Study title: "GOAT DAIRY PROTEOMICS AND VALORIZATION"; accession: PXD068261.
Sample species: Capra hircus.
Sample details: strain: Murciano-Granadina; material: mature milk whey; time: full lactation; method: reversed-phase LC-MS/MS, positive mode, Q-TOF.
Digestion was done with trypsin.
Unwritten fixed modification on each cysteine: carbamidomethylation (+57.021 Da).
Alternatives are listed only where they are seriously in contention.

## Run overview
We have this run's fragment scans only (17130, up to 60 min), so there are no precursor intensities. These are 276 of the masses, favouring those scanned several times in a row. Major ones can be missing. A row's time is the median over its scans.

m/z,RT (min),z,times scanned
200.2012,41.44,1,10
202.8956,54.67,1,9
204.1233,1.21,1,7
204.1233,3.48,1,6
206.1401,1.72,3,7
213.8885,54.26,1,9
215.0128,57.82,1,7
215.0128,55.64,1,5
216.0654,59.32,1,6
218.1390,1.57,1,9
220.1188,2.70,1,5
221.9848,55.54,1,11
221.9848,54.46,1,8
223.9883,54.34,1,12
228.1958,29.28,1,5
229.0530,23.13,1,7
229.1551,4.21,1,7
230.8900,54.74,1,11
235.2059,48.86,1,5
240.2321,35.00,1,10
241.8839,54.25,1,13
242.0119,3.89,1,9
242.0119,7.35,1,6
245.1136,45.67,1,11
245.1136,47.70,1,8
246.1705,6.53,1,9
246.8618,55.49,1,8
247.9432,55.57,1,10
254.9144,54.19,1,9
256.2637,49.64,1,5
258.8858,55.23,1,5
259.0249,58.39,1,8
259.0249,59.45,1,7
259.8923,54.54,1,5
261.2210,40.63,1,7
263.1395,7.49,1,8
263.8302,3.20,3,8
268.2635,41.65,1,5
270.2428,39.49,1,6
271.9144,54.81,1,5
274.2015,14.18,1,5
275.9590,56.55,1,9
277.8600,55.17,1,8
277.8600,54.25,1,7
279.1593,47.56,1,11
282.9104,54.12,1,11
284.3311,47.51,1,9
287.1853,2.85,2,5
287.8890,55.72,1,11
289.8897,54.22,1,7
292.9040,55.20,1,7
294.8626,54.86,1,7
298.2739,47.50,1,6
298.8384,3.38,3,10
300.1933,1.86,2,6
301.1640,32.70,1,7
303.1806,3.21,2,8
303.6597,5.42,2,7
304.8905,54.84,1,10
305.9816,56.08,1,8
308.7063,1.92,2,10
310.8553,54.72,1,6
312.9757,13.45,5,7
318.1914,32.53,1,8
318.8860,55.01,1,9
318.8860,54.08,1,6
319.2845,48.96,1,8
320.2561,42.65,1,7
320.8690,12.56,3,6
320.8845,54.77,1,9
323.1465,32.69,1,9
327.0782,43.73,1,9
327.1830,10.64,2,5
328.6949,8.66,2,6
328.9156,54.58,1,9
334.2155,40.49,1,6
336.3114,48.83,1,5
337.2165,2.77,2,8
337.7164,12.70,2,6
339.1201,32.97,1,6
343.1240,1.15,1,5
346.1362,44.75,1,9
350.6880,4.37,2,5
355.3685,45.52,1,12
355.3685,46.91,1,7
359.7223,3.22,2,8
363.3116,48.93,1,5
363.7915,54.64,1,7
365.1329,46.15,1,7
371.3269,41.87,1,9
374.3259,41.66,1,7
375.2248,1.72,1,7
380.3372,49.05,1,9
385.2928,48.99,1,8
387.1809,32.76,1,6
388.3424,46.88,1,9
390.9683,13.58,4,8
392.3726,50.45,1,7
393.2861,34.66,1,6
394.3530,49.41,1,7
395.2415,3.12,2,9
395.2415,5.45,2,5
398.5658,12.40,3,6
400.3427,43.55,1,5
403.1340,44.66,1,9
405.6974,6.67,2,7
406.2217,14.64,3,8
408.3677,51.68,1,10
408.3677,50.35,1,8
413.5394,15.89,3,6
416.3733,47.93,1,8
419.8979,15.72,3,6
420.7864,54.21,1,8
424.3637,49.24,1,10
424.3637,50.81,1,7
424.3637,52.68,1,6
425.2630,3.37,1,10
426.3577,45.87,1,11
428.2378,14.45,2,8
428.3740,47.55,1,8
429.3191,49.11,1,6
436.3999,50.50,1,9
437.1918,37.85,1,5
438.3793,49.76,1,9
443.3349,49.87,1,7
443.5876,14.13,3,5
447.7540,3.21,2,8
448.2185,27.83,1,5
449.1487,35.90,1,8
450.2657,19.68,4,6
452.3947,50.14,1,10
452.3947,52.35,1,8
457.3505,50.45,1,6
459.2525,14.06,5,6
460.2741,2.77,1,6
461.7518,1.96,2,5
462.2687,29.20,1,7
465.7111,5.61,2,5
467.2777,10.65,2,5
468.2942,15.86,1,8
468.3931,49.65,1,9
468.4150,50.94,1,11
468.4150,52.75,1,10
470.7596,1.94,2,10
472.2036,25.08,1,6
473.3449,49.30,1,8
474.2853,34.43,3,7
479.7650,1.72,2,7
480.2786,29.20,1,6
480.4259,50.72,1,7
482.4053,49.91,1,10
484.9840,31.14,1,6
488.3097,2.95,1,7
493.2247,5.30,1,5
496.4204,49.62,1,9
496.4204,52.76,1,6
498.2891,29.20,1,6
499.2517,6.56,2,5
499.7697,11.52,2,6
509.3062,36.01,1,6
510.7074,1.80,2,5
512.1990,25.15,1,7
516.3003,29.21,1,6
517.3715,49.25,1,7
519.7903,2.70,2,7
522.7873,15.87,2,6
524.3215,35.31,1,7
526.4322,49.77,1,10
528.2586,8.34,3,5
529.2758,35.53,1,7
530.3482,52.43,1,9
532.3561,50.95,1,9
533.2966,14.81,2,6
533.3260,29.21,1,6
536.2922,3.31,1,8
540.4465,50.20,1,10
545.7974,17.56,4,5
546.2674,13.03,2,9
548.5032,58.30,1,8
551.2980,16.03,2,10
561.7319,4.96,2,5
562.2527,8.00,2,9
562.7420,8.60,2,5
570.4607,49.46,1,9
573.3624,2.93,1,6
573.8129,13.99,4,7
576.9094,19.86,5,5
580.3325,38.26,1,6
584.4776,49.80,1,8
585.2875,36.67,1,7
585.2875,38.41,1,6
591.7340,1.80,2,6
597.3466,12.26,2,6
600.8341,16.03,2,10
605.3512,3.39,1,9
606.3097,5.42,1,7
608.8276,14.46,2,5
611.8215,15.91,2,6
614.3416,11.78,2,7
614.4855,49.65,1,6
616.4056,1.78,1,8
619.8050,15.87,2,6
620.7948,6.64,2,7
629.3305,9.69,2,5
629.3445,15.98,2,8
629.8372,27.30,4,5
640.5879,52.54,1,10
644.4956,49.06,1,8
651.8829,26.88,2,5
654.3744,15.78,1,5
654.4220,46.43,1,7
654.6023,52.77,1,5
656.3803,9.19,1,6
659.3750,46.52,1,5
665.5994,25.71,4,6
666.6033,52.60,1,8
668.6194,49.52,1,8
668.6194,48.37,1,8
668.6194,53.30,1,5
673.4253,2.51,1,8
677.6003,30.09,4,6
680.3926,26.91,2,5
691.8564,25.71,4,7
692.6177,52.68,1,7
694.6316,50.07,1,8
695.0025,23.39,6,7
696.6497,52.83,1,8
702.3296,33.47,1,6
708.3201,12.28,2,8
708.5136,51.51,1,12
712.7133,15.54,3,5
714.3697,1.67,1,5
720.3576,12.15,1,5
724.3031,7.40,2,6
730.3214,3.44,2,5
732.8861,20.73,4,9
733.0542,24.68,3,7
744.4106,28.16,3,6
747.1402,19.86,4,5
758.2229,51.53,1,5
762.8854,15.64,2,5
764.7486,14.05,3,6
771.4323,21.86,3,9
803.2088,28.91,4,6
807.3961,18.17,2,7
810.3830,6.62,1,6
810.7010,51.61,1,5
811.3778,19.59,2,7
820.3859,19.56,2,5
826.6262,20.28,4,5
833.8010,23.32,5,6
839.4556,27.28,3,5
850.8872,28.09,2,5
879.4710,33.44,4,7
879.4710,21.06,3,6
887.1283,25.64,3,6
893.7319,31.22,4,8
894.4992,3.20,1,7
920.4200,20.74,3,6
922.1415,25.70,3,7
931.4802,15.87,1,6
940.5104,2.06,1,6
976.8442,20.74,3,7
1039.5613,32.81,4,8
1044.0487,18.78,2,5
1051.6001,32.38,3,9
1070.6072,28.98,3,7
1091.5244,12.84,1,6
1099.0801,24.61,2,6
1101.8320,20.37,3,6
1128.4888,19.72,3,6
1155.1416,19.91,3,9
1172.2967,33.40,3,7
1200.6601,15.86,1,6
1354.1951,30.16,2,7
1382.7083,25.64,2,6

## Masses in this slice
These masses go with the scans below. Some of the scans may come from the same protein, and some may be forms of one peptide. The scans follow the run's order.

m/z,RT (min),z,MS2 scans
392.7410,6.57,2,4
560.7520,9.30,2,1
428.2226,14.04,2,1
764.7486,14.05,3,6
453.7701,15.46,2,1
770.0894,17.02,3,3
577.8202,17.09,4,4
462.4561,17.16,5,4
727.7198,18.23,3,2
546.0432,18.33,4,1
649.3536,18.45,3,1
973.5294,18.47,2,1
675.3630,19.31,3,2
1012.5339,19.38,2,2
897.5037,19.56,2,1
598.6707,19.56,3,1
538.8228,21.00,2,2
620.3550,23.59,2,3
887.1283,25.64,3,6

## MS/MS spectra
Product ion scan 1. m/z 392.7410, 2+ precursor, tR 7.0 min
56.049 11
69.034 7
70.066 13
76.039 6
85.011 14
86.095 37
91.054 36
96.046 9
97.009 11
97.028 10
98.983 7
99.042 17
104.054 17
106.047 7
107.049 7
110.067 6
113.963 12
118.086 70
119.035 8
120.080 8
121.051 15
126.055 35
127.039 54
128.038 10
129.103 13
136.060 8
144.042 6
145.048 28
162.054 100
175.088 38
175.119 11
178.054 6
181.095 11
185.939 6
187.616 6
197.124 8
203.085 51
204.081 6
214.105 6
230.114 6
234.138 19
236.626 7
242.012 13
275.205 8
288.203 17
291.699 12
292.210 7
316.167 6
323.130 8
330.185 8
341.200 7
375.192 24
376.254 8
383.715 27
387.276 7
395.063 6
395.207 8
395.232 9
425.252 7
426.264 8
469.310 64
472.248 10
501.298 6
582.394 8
Annotation:
mz,ion
275.205,y2 +KK
469.310,y4 +PP
582.394,y5 +I
291.699,y5^2
203.085,b2 +MA
316.167,b3 +I
395.207,b4-H2O
175.088,a2
70.066,immonium P
86.095,immonium L/I
104.054,immonium M
Best hit: MAIPPKK
ID confidence: fair
Source protein: Kappa-casein (CSN3, P02670), if the peptide is right

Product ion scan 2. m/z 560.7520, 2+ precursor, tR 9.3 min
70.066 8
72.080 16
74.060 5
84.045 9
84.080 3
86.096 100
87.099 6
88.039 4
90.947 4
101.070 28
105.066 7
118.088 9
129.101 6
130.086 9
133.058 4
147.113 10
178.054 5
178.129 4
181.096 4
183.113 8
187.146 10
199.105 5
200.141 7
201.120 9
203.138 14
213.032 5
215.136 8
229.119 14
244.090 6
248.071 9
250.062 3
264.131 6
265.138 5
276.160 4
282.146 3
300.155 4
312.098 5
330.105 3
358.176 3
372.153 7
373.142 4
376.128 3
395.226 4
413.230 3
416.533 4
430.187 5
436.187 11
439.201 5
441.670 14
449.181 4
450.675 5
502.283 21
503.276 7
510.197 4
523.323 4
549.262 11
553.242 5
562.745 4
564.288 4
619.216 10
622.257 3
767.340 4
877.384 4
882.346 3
Annotation:
mz,ion
203.138,y2 +LA
502.283,y5 +PTT
248.071,b2 +SC
376.128,b3 +Q
619.216,b5 +DQ
282.146,internal-PTT-H2O
300.155,internal-PTT
372.153,internal-QDQ
70.066,immonium P
74.060,immonium T
84.045,immonium Q-NH3
86.096,immonium L/I
88.039,immonium D
101.070,immonium Q
87.099,immonium L/I iso1
Best hit: SCQDQPTTLA
ID confidence: speculative
Source protein: Kappa-casein (CSN3, P02670), if the peptide is right

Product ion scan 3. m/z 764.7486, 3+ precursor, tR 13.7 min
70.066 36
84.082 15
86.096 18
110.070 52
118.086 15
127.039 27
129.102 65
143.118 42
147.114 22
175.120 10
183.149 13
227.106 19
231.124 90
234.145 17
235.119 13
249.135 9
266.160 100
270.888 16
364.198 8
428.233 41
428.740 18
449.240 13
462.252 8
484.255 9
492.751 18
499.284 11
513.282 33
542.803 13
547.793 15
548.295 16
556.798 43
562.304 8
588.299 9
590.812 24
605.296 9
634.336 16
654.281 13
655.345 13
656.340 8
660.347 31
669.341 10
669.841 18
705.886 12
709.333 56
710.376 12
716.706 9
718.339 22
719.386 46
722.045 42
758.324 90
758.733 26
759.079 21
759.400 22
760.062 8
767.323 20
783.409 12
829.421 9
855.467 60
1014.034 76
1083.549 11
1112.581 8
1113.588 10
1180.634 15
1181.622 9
Annotation:
mz,ion
175.120,y1 +R
1180.634,y10
590.812,y10^2
634.336,y11^2 +S
783.409,y14^2 +QGL
1014.034,y18^2
722.045,y19^3 +H
266.160,b2 +KH
364.198,b6^2
855.467,b7 +Q
428.233,b7^2
513.282,b9^2 +GL
1112.581,b10 +S
556.798,b10^2
669.841,b12^2 +PE
719.386,b13^2 +V
249.135,b2-NH3
710.376,b6-NH3
547.793,b10-H2O^2
548.295,b10-NH3^2
759.400,b14-NH3^2
758.733,parent-H2O^3
759.079,parent-NH3^3
235.119,internal-HP
70.066,immonium P
84.082,immonium K-NH3
86.096,immonium L/I
110.070,immonium H
1113.588,b10 iso1
Best hit: KHPINHQGLSPEVPNENLLR
ID confidence: good
Source protein: Alpha-S1-casein (A0A858NCZ1)

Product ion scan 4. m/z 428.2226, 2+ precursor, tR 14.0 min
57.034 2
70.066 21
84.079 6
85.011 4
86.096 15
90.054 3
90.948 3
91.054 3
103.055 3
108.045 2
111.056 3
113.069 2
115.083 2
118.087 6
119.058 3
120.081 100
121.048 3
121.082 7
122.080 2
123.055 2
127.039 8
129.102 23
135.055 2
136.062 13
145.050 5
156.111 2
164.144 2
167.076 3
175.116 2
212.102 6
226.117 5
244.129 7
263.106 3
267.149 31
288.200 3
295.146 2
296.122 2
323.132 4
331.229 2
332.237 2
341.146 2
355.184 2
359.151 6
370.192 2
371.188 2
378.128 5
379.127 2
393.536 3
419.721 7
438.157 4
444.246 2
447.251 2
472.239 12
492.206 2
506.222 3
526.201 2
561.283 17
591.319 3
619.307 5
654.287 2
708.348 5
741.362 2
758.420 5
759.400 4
Annotation: no ion series assigned
Best hit: no confident match

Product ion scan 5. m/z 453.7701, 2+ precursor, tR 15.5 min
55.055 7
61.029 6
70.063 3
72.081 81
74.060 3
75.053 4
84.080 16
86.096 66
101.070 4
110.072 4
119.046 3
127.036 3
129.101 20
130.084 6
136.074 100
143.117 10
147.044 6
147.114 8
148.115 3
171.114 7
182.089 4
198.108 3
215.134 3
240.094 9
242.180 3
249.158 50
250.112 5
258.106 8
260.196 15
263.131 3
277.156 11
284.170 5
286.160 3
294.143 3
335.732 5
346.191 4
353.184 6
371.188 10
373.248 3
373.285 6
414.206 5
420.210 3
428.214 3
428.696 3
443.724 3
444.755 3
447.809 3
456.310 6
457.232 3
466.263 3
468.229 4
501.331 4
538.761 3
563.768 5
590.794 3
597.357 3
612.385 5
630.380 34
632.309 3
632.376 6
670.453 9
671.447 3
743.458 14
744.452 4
Annotation:
mz,ion
147.114,y1 +K
260.196,y2 +L
373.285,y3 +L
501.331,y4 +Q
630.380,y5 +E
743.458,y6 +L
277.156,b2 +YL
129.101,y1-H2O
130.084,y1-NH3
249.158,a2
444.755,parent-H2O^2
258.106,internal-EQ
84.080,immonium K-NH3
86.096,immonium L/I
101.070,immonium Q
136.074,immonium Y
Best hit: YLEQLLK
ID confidence: firm
Source protein: a variant or close relative of Alpha-S1-casein (A0A858NCZ1)

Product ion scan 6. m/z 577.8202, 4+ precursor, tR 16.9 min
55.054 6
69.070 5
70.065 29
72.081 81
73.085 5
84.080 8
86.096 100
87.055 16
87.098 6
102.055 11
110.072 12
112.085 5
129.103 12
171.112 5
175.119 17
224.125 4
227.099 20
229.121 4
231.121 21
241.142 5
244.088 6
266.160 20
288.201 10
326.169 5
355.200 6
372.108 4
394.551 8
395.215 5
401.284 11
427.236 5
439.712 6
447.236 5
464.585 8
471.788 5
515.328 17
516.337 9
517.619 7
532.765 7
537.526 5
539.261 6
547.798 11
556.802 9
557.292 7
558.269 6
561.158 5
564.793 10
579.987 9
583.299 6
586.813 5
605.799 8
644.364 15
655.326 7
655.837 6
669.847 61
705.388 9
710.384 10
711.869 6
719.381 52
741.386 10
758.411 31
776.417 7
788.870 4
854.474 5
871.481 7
Annotation:
mz,ion
175.119,y1 +R
288.201,y2 +L
401.284,y3 +L
515.328,y4 +N
644.364,y5 +E
758.411,y6 +N
266.160,b2 +KH
556.802,b10^2
669.847,b12^2 +PE
719.381,b13^2 +V
517.619,b14^3 +L
741.386,y6-NH3
854.474,y7-NH3
355.200,b6-H2O^2
547.798,b10-H2O^2
171.112,internal-GL
326.169,internal-PEV
70.065,immonium P
72.081,immonium V
84.080,immonium K-NH3
86.096,immonium L/I
87.055,immonium N
102.055,immonium E
110.072,immonium H
112.085,immonium R-NH3
73.085,immonium V iso1
87.098,immonium L/I iso1
Best hit: KHPINHQGLSPEVLNENLLR
ID confidence: firm
Source protein: a variant or close relative of Alpha-S1-casein (A0A858NCZ1)

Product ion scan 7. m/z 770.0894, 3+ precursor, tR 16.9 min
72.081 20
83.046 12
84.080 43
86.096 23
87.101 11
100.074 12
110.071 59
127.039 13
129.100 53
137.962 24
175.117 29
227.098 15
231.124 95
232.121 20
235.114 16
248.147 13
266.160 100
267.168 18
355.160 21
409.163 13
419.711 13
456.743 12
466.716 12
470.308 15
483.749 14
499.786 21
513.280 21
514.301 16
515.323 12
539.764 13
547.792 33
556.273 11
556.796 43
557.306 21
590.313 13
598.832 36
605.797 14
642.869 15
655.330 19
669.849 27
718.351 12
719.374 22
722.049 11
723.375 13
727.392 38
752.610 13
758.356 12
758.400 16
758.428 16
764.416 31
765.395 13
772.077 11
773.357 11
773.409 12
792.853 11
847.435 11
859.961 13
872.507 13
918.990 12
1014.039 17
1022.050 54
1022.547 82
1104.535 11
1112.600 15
The same neutral mass as scan 6, at another charge and at about the same time. Recurring here: scan 6's b2, b10^2, b12^2, b13^2, y1, y4 and y6.
Annotation:
mz,ion
175.117,y1 +R
515.323,y4 +NLL
758.428,y6 +NE
598.832,y10^2
859.961,y15^2
1022.050,y18^2 +PIN
266.160,b2 +KH
727.392,b6
456.743,b8^2 +QG
513.280,b9^2 +L
1112.600,b10 +S
556.796,b10^2
669.849,b12^2 +PE
719.374,b13^2 +V
590.313,y10-NH3^2
248.147,b2-H2O
419.711,b7-NH3^2
547.792,b10-H2O^2
764.416,parent-NH3^3
72.081,immonium V
84.080,immonium K-NH3
86.096,immonium L/I
110.071,immonium H
1022.547,y18^2 iso1
Best hit: KHPINHQGLSPEVLNENLLR
ID confidence: firm
Source protein: a variant or close relative of Alpha-S1-casein (A0A858NCZ1)

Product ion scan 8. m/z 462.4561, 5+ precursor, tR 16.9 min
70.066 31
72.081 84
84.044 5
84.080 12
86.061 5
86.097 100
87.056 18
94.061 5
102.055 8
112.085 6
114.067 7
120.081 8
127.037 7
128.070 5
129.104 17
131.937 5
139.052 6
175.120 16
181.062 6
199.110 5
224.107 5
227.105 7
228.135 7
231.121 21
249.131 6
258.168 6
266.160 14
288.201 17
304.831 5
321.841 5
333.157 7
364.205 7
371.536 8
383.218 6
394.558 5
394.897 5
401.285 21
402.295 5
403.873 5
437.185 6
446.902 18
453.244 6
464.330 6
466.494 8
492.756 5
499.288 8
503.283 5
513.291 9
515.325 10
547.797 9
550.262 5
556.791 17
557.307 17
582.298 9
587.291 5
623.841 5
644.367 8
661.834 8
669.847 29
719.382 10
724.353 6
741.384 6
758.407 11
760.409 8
Same neutral mass as scan 7, at another charge and at about the same time. Shared peaks include that scan's b2, b9^2, b10^2, b12^2, b13^2, y1 and y4.
Annotation:
mz,ion
175.120,y1 +R
288.201,y2 +L
401.285,y3 +L
515.325,y4 +N
258.168,y4^2
644.367,y5 +E
758.407,y6 +N
266.160,b2 +KH
364.205,b6^2
304.831,b8^3 +QG
513.291,b9^2 +L
556.791,b10^2 +S
371.536,b10^3
669.847,b12^2 +PE
446.902,b12^3
719.382,b13^2 +V
741.384,y6-NH3
249.131,b2-NH3
547.797,b10-H2O^2
228.135,internal-IN
437.185,internal-NHQG
70.066,immonium P
72.081,immonium V
84.044,immonium E-H2O
84.080,immonium K-NH3
86.097,immonium L/I
87.056,immonium N
102.055,immonium E
112.085,immonium R-NH3
Best hit: KHPINHQGLSPEVLNENLLR
ID confidence: firm
Source protein: a variant or close relative of Alpha-S1-casein (A0A858NCZ1)

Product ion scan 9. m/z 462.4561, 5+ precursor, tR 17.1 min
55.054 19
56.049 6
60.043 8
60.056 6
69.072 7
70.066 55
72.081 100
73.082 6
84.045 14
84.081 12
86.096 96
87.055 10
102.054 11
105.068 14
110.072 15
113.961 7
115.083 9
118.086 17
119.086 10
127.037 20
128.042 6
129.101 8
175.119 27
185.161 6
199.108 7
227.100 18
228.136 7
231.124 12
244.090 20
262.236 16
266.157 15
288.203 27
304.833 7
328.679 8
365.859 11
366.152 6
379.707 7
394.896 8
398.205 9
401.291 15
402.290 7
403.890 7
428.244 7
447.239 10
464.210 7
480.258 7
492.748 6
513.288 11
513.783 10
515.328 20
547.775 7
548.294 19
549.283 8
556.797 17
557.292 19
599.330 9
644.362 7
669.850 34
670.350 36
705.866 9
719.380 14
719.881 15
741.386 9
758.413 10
Same precursor as scan 8 and at about the same time. The peaks in common include that scan's b12^2, b13^2, y1, y2, y3, y4, y5 and y6.
Annotation:
mz,ion
175.119,y1 +R
288.203,y2 +L
401.291,y3 +L
515.328,y4 +N
644.362,y5 +E
758.413,y6 +N
379.707,y6^2
266.157,b2 +KH
304.833,b8^3
513.288,b9^2 +L
556.797,b10^2 +S
403.890,b11^3 +P
669.850,b12^2 +E
719.380,b13^2 +V
741.386,y6-NH3
548.294,b10-NH3^2
228.136,internal-IN
244.090,internal-NE
60.043,immonium S
70.066,immonium P
72.081,immonium V
84.045,immonium E-H2O
84.081,immonium K-NH3
86.096,immonium L/I
87.055,immonium N
102.054,immonium E
110.072,immonium H
670.350,b12^2 iso1
719.881,b13^2 iso1
Best hit: KHPINHQGLSPEVLNENLLR
ID confidence: firm
Source protein: a variant or close relative of Alpha-S1-casein (A0A858NCZ1)

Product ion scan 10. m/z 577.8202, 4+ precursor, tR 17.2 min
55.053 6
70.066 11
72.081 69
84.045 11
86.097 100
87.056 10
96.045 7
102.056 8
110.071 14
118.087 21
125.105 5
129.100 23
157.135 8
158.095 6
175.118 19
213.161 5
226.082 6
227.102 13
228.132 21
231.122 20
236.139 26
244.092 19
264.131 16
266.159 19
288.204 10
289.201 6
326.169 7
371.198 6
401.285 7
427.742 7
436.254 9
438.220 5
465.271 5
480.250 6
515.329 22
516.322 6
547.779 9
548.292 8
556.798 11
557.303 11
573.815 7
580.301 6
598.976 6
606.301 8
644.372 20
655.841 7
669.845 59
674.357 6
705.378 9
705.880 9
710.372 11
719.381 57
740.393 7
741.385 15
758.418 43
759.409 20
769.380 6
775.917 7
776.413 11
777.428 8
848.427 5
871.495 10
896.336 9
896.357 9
Same precursor as scan 6 and at about the same time. The peaks in common include scan 6's b12^2, b13^2, y1, y2, y3, y4, y5 and y6.
Annotation:
mz,ion
175.118,y1 +R
288.204,y2 +L
401.285,y3 +L
515.329,y4 +N
644.372,y5 +E
758.418,y6 +N
871.495,y7 +L
436.254,y7^2
266.159,b2 +KH
556.798,b10^2
669.845,b12^2 +PE
719.381,b13^2 +V
775.917,b14^2 +L
674.357,b18^3
158.095,y1-NH3
740.393,y6-H2O
741.385,y6-NH3
371.198,y6-NH3^2
427.742,y7-NH3^2
710.372,b6-NH3
548.292,b10-NH3^2
213.161,internal-VL
226.082,internal-NE-H2O
227.102,internal-PE
228.132,internal-IN
244.092,internal-NE
326.169,internal-PEV
70.066,immonium P
72.081,immonium V
84.045,immonium E-H2O
86.097,immonium L/I
87.056,immonium N
102.056,immonium E
110.071,immonium H
557.303,b10^2 iso1
776.413,b14^2 iso1
Best hit: KHPINHQGLSPEVLNENLLR
ID confidence: firm
Source protein: a variant or close relative of Alpha-S1-casein (A0A858NCZ1)

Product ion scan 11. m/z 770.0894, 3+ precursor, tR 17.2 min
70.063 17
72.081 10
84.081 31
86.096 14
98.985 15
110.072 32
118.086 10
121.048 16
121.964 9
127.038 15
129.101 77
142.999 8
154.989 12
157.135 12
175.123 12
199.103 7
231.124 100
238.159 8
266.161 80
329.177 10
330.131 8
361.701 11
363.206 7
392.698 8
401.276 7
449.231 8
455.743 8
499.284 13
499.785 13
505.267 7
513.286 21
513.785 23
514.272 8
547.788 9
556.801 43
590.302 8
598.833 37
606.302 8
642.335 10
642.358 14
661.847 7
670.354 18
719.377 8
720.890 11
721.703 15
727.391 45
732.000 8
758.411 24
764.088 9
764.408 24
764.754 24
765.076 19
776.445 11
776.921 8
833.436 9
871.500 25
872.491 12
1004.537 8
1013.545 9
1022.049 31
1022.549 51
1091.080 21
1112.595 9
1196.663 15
Same precursor as scan 7 and at about the same time. Recurring here: scan 7's b6, b9^2, b10, b10^2, b13^2, y6, y10^2 and y18^2.
Annotation:
mz,ion
758.411,y6
871.500,y7 +L
1196.663,y10 +PEV
598.833,y10^2
642.358,y11^2 +S
1022.049,y18^2
266.161,b2 +KH
727.391,b6
513.286,b9^2 +QGL
1112.595,b10 +S
556.801,b10^2
719.377,b13^2 +PEV
1013.545,y18-NH3^2
547.788,b10-H2O^2
764.088,parent-H2O^3
764.408,parent-NH3^3
590.302,internal-PINHQ
70.063,immonium P
72.081,immonium V
84.081,immonium K-NH3
86.096,immonium L/I
110.072,immonium H
513.785,b9^2 iso1
1022.549,y18^2 iso1
Best hit: KHPINHQGLSPEVLNENLLR
ID confidence: good
Source protein: a variant or close relative of Alpha-S1-casein (A0A858NCZ1)

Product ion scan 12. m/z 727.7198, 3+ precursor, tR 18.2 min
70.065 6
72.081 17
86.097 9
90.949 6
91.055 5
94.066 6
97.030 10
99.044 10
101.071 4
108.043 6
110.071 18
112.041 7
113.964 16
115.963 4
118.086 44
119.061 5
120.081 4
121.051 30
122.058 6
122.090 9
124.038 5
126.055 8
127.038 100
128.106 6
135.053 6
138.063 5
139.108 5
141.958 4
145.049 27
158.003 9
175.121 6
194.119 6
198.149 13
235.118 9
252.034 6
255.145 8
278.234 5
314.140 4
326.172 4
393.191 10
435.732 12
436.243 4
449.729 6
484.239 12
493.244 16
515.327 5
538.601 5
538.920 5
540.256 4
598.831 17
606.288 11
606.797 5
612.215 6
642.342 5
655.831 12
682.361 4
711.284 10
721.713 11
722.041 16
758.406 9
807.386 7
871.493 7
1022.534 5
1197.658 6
Relative to scan 8, this peptide measures about 127.11 Da lighter. Recurring here: that scan's y1, y4 and y6. Shifted by that mass, divided by the ion's charge: scan 8's b9^2 to 449.729 (b8^2 here), b10^2 to 493.244 (b9^2 here), b12^2 to 606.288 (b11^2 here), b13^2 to 655.831 (b12^2 here).
Annotation:
mz,ion
175.121,y1 +R
515.327,y4 +NLL
758.406,y6 +NE
871.493,y7 +L
436.243,y7^2
598.831,y10^2 +PEV
642.342,y11^2 +S
1022.534,y18^2
235.118,b2 +HP
393.191,b7^2
449.729,b8^2 +L
493.244,b9^2 +S
606.288,b11^2 +PE
655.831,b12^2 +V
484.239,b9-H2O^2
721.713,parent-H2O^3
722.041,parent-NH3^3
70.065,immonium P
72.081,immonium V
86.097,immonium L/I
101.071,immonium Q
110.071,immonium H
Best hit: HPIN[Deamidated]HQGLSPEVLNENLLR
ID confidence: fair
Other possibilities: HPINHQ[Deamidated]GLSPEVLNENLLR [speculative]
Source protein: a variant or close relative of Alpha-S1-casein (A0A858NCZ1)

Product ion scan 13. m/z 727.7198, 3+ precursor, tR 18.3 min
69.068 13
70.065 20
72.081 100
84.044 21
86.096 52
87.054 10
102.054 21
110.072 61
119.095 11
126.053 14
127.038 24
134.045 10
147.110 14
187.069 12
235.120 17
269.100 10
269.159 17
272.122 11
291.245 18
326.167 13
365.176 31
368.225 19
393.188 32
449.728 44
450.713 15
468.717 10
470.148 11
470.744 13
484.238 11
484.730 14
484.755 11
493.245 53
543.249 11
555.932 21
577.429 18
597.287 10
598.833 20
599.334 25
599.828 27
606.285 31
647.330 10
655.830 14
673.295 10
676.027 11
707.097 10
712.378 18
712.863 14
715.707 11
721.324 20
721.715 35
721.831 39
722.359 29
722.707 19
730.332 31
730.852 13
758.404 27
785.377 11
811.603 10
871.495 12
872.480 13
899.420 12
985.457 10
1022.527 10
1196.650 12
Against scan 8, the neutral mass is about 127.11 Da lighter. The peaks in common include scan 8's y6. Shifted by that mass, divided by the ion's charge: that scan's b9^2 to 449.728 (b8^2 here), b10^2 to 493.245 (b9^2 here), b12^2 to 606.285 (b11^2 here), b13^2 to 655.830 (b12^2 here).
Annotation:
mz,ion
758.404,y6
871.495,y7 +L
1196.650,y10 +PEV
598.833,y10^2
1022.527,y18^2
235.120,b2 +HP
785.377,b7
393.188,b7^2
449.728,b8^2 +L
493.245,b9^2 +S
606.285,b11^2 +PE
655.830,b12^2 +V
712.378,b13^2 +L
484.238,b9-H2O^2
484.730,b9-NH3^2
597.287,b11-H2O^2
721.715,parent-H2O^3
326.167,internal-PIN[Deamidated]
70.065,immonium P
72.081,immonium V
84.044,immonium E-H2O
86.096,immonium L/I
87.054,immonium N
102.054,immonium E
110.072,immonium H
599.334,y10^2 iso1
Best hit: HPIN[Deamidated]HQGLSPEVLNENLLR
ID confidence: tentative
Other possibilities: HPINHQ[Deamidated]GLSPEVLNENLLR [speculative]
Source protein: a variant or close relative of Alpha-S1-casein (A0A858NCZ1), if the peptide is right

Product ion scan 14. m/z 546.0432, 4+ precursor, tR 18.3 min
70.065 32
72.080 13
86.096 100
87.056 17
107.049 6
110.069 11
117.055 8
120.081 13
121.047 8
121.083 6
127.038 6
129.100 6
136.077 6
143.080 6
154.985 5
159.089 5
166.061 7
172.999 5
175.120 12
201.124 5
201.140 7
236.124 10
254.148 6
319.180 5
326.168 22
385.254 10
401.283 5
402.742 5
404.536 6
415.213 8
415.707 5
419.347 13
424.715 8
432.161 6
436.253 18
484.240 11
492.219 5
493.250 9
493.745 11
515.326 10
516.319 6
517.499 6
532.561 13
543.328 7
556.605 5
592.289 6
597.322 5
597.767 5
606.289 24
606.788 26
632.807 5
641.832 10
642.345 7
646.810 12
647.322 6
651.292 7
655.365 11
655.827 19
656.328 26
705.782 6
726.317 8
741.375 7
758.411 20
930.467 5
Compared with scan 8, this peptide measures about 127.10 Da lighter. Recurring here: that scan's y1, y3, y4 and y6. Shifted by that mass, divided by the ion's charge: scan 8's b10^2 to 493.250 (b9^2 here), b12^2 to 606.289 (b11^2 here), b12^3 to 404.536 (b11^3 here), b13^2 to 655.827 (b12^2 here).
Annotation:
mz,ion
175.120,y1 +R
401.283,y3 +LL
515.326,y4 +N
758.411,y6 +NE
436.253,y7^2 +L
642.345,y11^2
493.250,b9^2
606.289,b11^2 +PE
404.536,b11^3
655.827,b12^2 +V
741.375,y6-NH3
484.240,b9-H2O^2
646.810,b12-H2O^2
647.322,b12-NH3^2
201.124,internal-LS
326.168,internal-PIN[Deamidated]
70.065,immonium P
72.080,immonium V
86.096,immonium L/I
87.056,immonium N
110.069,immonium H
606.788,b11^2 iso1
656.328,b12^2 iso1
Best hit: HPIN[Deamidated]HQGLSPEVLNENLLR
ID confidence: tentative
Other possibilities: HPINHQ[Deamidated]GLSPEVLNENLLR [speculative]
Source protein: a variant or close relative of Alpha-S1-casein (A0A858NCZ1), if the peptide is right

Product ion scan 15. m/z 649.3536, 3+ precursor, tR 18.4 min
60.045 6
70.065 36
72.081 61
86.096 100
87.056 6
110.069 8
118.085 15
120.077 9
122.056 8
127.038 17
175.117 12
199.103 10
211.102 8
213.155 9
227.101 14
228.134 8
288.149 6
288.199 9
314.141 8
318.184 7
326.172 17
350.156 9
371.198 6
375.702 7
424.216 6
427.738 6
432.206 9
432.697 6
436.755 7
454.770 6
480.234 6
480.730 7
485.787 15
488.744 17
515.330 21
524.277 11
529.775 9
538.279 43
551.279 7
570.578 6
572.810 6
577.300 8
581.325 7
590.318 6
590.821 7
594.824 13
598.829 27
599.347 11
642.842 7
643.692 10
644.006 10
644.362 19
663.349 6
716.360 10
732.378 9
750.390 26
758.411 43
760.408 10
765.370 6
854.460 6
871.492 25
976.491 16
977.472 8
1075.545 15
Compared with scan 8, the neutral mass is about 362.21 Da lighter. The peaks in common include scan 8's y1, y2, y4, y5 and y6. Moved by the same mass, divided by the ion's charge: scan 8's b12^2 to 488.744 (b9^2 here), b13^2 to 538.279 (b10^2 here).
Annotation:
mz,ion
175.117,y1 +R
288.199,y2 +L
515.330,y4 +NL
644.362,y5 +E
758.411,y6 +N
871.492,y7 +L
485.787,y8^2 +V
598.829,y10^2 +PE
228.134,b2 +IN
663.349,b6
750.390,b7 +S
375.702,b7^2
424.216,b8^2 +P
976.491,b9 +E
488.744,b9^2
1075.545,b10 +V
538.279,b10^2
594.824,b11^2 +L
716.360,b13^2 +NE
371.198,y6-NH3^2
854.460,y7-NH3
427.738,y7-NH3^2
590.318,y10-NH3^2
211.102,b2-NH3
732.378,b7-H2O
480.234,b9-NH3^2
529.775,b10-NH3^2
642.842,b12-H2O^2
227.101,internal-PE
60.045,immonium S
70.065,immonium P
72.081,immonium V
86.096,immonium L/I
87.056,immonium N
110.069,immonium H
590.821,y10-NH3^2 iso1
Best hit: INHQGLSPEVLNENLLR
ID confidence: firm
Source protein: a variant or close relative of Alpha-S1-casein (A0A858NCZ1)

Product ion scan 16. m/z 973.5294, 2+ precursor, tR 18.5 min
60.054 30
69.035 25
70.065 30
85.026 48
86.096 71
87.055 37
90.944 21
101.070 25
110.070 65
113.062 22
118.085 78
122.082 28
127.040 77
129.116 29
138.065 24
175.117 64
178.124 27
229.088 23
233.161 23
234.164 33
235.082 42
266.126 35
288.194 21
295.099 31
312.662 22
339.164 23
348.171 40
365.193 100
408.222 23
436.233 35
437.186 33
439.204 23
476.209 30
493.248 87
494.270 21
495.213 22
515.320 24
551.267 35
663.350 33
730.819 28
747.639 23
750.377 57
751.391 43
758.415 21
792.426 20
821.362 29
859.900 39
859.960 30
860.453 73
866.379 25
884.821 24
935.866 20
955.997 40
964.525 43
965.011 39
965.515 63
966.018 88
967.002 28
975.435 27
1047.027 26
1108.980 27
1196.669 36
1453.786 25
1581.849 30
The same neutral mass as scan 15, in a different charge state and at about the same time. The peaks in common include that scan's b6, b7, y1, y4 and y6.
Annotation:
mz,ion
175.117,y1 +R
515.320,y4 +NLL
758.415,y6 +NE
1196.669,y10
1453.786,y13 +GLS
1581.849,y14 +Q
859.960,y15^2 +H
365.193,b3 +INH
493.248,b4 +Q
663.350,b6 +GL
750.377,b7 +S
348.171,b3-NH3
964.525,parent-H2O^2
965.011,parent-NH3^2
437.186,internal-NHQG
70.065,immonium P
86.096,immonium L/I
87.055,immonium N
101.070,immonium Q
110.070,immonium H
965.515,parent-NH3^2 iso1
966.018,parent-NH3^2 iso2
Best hit: INHQGLSPEVLNENLLR
ID confidence: good
Source protein: a variant or close relative of Alpha-S1-casein (A0A858NCZ1)

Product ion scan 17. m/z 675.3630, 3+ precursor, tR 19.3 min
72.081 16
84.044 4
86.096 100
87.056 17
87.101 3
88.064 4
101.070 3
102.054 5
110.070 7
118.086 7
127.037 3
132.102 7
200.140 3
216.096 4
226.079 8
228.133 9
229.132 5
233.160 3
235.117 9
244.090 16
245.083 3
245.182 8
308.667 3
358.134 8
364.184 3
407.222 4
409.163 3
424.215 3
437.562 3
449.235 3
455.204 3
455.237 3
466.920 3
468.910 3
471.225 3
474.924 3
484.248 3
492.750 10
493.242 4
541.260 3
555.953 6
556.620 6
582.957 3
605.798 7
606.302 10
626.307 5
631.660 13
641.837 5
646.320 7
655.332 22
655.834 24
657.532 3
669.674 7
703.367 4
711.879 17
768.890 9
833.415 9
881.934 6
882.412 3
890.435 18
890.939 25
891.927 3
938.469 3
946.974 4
Annotation:
mz,ion
132.102,y1 +L
245.182,y2 +L
235.117,b2 +HP
364.184,b6^2
449.235,b8^2 +GL
492.750,b9^2 +S
605.798,b11^2 +PE
655.332,b12^2 +V
711.879,b13^2 +L
768.890,b14^2 +N
833.415,b15^2 +E
890.435,b16^2 +N
946.974,b17^2 +L
646.320,b12-H2O^2
703.367,b13-NH3^2
881.934,b16-NH3^2
938.469,b17-NH3^2
669.674,parent-NH3^3
216.096,internal-NE-CO
226.079,internal-NE-H2O
228.133,internal-IN
244.090,internal-NE
358.134,internal-NEN
72.081,immonium V
84.044,immonium E-H2O
86.096,immonium L/I
87.056,immonium N
101.070,immonium Q
102.054,immonium E
110.070,immonium H
87.101,immonium L/I iso1
655.834,b12^2 iso1
890.939,b16^2 iso1
Best hit: HPINHQGLSPEVLNENLL
ID confidence: firm
Source protein: a variant or close relative of Alpha-S1-casein (A0A858NCZ1)

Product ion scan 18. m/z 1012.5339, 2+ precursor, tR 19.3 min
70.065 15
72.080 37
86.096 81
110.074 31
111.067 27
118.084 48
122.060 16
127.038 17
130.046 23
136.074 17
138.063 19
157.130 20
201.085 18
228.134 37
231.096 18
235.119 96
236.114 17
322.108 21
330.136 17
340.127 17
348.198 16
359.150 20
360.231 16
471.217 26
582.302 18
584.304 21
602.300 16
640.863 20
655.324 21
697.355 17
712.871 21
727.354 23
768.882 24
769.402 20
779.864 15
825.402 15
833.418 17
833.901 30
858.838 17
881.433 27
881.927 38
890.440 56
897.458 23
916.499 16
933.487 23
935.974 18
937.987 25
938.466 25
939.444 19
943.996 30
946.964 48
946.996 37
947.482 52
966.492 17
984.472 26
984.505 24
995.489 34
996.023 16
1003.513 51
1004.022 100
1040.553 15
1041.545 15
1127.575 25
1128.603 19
The same neutral mass as scan 17, in a different charge state and at about the same time. The peaks in common include that scan's b2, b12^2, b14^2, b15^2 and b16^2.
Annotation:
mz,ion
602.300,y5
1040.553,y9
1127.575,y10 +S
943.996,y17^2
235.119,b2 +HP
348.198,b3 +I
727.354,b6 +NHQ
897.458,b8 +GL
984.505,b9 +S
655.324,b12^2 +PEV
768.882,b14^2 +LN
833.418,b15^2 +E
890.440,b16^2 +N
946.996,b17^2 +L
584.304,y5-H2O
966.492,b9-H2O
881.433,b16-H2O^2
881.927,b16-NH3^2
937.987,b17-H2O^2
938.466,b17-NH3^2
1003.513,parent-H2O^2
1004.022,parent-NH3^2
228.134,internal-IN
471.217,internal-LNEN
70.065,immonium P
72.080,immonium V
86.096,immonium L/I
110.074,immonium H
Best hit: HPINHQGLSPEVLNENLL
ID confidence: firm
Source protein: a variant or close relative of Alpha-S1-casein (A0A858NCZ1)

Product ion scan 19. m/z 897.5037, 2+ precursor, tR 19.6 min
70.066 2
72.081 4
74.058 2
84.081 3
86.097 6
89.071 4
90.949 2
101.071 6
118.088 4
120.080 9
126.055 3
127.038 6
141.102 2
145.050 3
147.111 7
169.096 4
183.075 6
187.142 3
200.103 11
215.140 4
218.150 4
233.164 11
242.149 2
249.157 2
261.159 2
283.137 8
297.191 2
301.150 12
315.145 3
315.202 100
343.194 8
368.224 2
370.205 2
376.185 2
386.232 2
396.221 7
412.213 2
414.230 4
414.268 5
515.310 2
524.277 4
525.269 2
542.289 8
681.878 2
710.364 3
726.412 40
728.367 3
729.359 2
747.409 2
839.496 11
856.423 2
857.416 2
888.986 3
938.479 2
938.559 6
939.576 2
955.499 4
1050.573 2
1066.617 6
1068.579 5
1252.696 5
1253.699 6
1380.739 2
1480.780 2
Annotation:
mz,ion
147.111,y1 +K
218.150,y2 +A
315.202,y3 +P
414.268,y4 +V
515.310,y5 +T
726.412,y7 +PN
839.496,y8 +L
938.559,y9 +V
1066.617,y10 +Q
1252.696,y11 +W
747.409,y13^2 +LQ
200.103,b2 +AQ
301.150,b3 +T
414.230,b4 +L
542.289,b5 +Q
728.367,b6 +W
856.423,b7 +Q
955.499,b8 +V
1068.579,b9 +L
1380.739,b12 +PNT
297.191,y3-H2O
681.878,y12-H2O^2
183.075,b2-NH3
283.137,b3-H2O
396.221,b4-H2O
524.277,b5-H2O
525.269,b5-NH3
710.364,b6-H2O
938.479,b8-NH3
1050.573,b9-H2O
888.986,parent-NH3^2
141.102,internal-PA-CO
169.096,internal-PA
187.142,internal-TL-CO
215.140,internal-TL
242.149,internal-LQ
315.145,internal-QW
343.194,internal-QTL
412.213,internal-PNTV
70.066,immonium P
72.081,immonium V
74.058,immonium T
84.081,immonium K-NH3
86.097,immonium L/I
101.071,immonium Q
1253.699,y11 iso1
Best hit: AQTLQWQVLPNTVPAK
ID confidence: firm
Source protein: Kappa-casein (CSN3, P02670)

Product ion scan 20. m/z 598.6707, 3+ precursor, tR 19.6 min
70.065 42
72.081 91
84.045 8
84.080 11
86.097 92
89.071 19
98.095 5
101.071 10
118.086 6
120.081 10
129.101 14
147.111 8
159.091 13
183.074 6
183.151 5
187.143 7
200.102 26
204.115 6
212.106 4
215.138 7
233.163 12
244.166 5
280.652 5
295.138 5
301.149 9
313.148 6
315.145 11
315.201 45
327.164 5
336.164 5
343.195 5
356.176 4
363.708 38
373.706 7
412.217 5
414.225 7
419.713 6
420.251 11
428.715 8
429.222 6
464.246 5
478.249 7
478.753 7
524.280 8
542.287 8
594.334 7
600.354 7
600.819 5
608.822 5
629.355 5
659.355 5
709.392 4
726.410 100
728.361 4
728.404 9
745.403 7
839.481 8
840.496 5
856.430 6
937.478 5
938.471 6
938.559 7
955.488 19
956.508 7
The same neutral mass as scan 19, in a different charge state and at about the same time. The peaks in common include scan 19's b6, b7, b8, y1, y3, y7, y8 and y9.
Annotation:
mz,ion
147.111,y1 +K
315.201,y3 +PA
629.355,y6 +NTV
726.410,y7 +P
363.708,y7^2
839.481,y8 +L
420.251,y8^2
938.559,y9 +V
200.102,b2 +AQ
301.149,b3 +T
414.225,b4 +L
542.287,b5 +Q
728.361,b6 +W
856.430,b7 +Q
955.488,b8 +V
129.101,y1-H2O
709.392,y7-NH3
183.074,b2-NH3
524.280,b5-H2O
937.478,b8-H2O
938.471,b8-NH3
187.143,internal-TL-CO
215.138,internal-TL
295.138,internal-PNT-H2O
313.148,internal-PNT
315.145,internal-QW
343.195,internal-QTL
412.217,internal-PNTV
70.065,immonium P
72.081,immonium V
84.045,immonium Q-NH3
84.080,immonium K-NH3
86.097,immonium L/I
101.071,immonium Q
159.091,immonium W
Best hit: AQTLQWQVLPNTVPAK
ID confidence: firm
Source protein: Kappa-casein (CSN3, P02670)

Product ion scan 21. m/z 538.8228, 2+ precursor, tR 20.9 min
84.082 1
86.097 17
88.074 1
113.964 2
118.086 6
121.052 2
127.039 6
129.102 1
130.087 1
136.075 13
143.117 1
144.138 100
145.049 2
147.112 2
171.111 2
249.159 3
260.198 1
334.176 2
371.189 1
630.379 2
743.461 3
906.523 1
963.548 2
Relative to scan 5, the neutral mass is about 170.11 Da heavier. The peaks in common include scan 5's y1, y2, y5 and y6.
Annotation:
mz,ion
147.112,y1 +K
260.198,y2 +L
630.379,y5 +EQL
743.461,y6 +L
906.523,y7 +Y
963.548,y8 +G
171.111,b2 +LG
334.176,b3 +Y
129.102,y1-H2O
130.087,y1-NH3
143.117,a2
371.189,internal-LEQ
86.097,immonium L/I
136.075,immonium Y
Best hit: LGYLEQLLK
ID confidence: good
Source protein: a variant or close relative of Alpha-S1-casein (A0A858NCZ1)

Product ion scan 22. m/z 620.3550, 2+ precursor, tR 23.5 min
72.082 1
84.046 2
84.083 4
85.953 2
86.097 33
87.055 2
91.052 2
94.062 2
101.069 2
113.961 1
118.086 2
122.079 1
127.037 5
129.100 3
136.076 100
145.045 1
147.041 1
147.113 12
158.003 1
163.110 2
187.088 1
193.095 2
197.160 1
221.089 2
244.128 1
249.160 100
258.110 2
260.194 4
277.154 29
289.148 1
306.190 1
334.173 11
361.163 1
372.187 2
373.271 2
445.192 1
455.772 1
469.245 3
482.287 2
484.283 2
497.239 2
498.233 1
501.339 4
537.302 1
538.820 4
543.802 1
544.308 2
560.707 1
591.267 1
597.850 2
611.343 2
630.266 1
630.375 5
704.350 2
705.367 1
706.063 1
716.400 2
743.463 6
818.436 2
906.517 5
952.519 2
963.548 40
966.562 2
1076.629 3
Relative to scan 21, this peptide measures about 163.06 Da heavier. The peaks in common include scan 21's y1, y2, y5, y6, y7 and y8. Shifted by that mass: scan 21's b2 to 334.173 (b3 here), b3 to 497.239 (b4 here).
Annotation:
mz,ion
147.113,y1 +K
260.194,y2 +L
501.339,y4 +QL
630.375,y5 +E
743.463,y6 +L
906.517,y7 +Y
963.548,y8 +G
1076.629,y9 +L
538.820,y9^2
277.154,b2 +YL
334.173,b3 +G
497.239,b4 +Y
249.160,a2
469.245,a4
611.343,parent-H2O^2
258.110,internal-EQ
84.046,immonium E-H2O
86.097,immonium L/I
101.069,immonium Q
136.076,immonium Y
Best hit: YLGYLEQLLK
ID confidence: firm
Source protein: a variant or close relative of Alpha-S1-casein (A0A858NCZ1)

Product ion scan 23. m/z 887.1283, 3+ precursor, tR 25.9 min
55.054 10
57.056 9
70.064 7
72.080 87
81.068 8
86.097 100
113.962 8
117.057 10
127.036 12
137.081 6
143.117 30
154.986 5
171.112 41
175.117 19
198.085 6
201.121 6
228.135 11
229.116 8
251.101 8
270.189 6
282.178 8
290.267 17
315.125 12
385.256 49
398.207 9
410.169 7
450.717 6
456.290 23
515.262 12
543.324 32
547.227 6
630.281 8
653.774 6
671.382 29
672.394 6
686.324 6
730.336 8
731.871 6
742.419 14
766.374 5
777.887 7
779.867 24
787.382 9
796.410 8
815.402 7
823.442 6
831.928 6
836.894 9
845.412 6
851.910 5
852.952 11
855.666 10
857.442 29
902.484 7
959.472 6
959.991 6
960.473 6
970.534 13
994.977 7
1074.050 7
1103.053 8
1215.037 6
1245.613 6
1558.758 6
Annotation:
mz,ion
175.117,y1 +R
385.256,y3 +PL
456.290,y4 +A
543.324,y5 +S
671.382,y6 +Q
742.419,y7 +A
857.442,y8 +D
970.534,y9 +L
171.112,b2 +VA
228.135,b3 +G
515.262,b5 +TW
630.281,b6 +D
143.117,a2
229.116,internal-DI
70.064,immonium P
72.080,immonium V
86.097,immonium L/I
Best hit: VAGTWDSLAMAASDISLLDAQSAPLR
ID confidence: tentative

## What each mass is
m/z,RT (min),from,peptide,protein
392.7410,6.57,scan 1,MAIPPKK (uncertain),"CSN3, if the peptide is right"
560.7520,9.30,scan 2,SCQDQPTTLA (only a guess),"CSN3, if the peptide is right"
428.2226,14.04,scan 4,unassigned,-
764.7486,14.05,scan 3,KHPINHQGLSPEVPNENLLR,Alpha-S1-casein (A0A858NCZ1)
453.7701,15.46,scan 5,YLEQLLK,a variant or close relative of Alpha-S1-casein (A0A858NCZ1)
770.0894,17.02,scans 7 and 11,KHPINHQGLSPEVLNENLLR,a variant or close relative of Alpha-S1-casein (A0A858NCZ1)
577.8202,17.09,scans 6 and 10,KHPINHQGLSPEVLNENLLR,a variant or close relative of Alpha-S1-casein (A0A858NCZ1)
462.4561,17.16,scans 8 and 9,KHPINHQGLSPEVLNENLLR,a variant or close relative of Alpha-S1-casein (A0A858NCZ1)
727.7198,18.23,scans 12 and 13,HPIN[Deamidated]HQGLSPEVLNENLLR (site uncertain),a variant or close relative of Alpha-S1-casein (A0A858NCZ1)
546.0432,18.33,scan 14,HPIN[Deamidated]HQGLSPEVLNENLLR (uncertain),"a variant or close relative of Alpha-S1-casein (A0A858NCZ1), if the peptide is right"
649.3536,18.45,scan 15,INHQGLSPEVLNENLLR,a variant or close relative of Alpha-S1-casein (A0A858NCZ1)
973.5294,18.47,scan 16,INHQGLSPEVLNENLLR,a variant or close relative of Alpha-S1-casein (A0A858NCZ1)
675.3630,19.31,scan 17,HPINHQGLSPEVLNENLL,a variant or close relative of Alpha-S1-casein (A0A858NCZ1)
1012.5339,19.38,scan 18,HPINHQGLSPEVLNENLL,a variant or close relative of Alpha-S1-casein (A0A858NCZ1)
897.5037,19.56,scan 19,AQTLQWQVLPNTVPAK,CSN3
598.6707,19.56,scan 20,AQTLQWQVLPNTVPAK,CSN3
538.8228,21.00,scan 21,LGYLEQLLK,a variant or close relative of Alpha-S1-casein (A0A858NCZ1)
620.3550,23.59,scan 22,YLGYLEQLLK,a variant or close relative of Alpha-S1-casein (A0A858NCZ1)
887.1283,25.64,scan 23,VAGTWDSLAMAASDISLLDAQSAPLR (only a guess),-

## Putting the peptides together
- Scans 3, 5, 6, 7, 8, 9, 10, 11, 12, 15, 16, 17, 18, 21 and 22: 8 peptides of Alpha-S1-casein (A0A858NCZ1) or of its close relatives. Scans 13 and 14 may belong here too.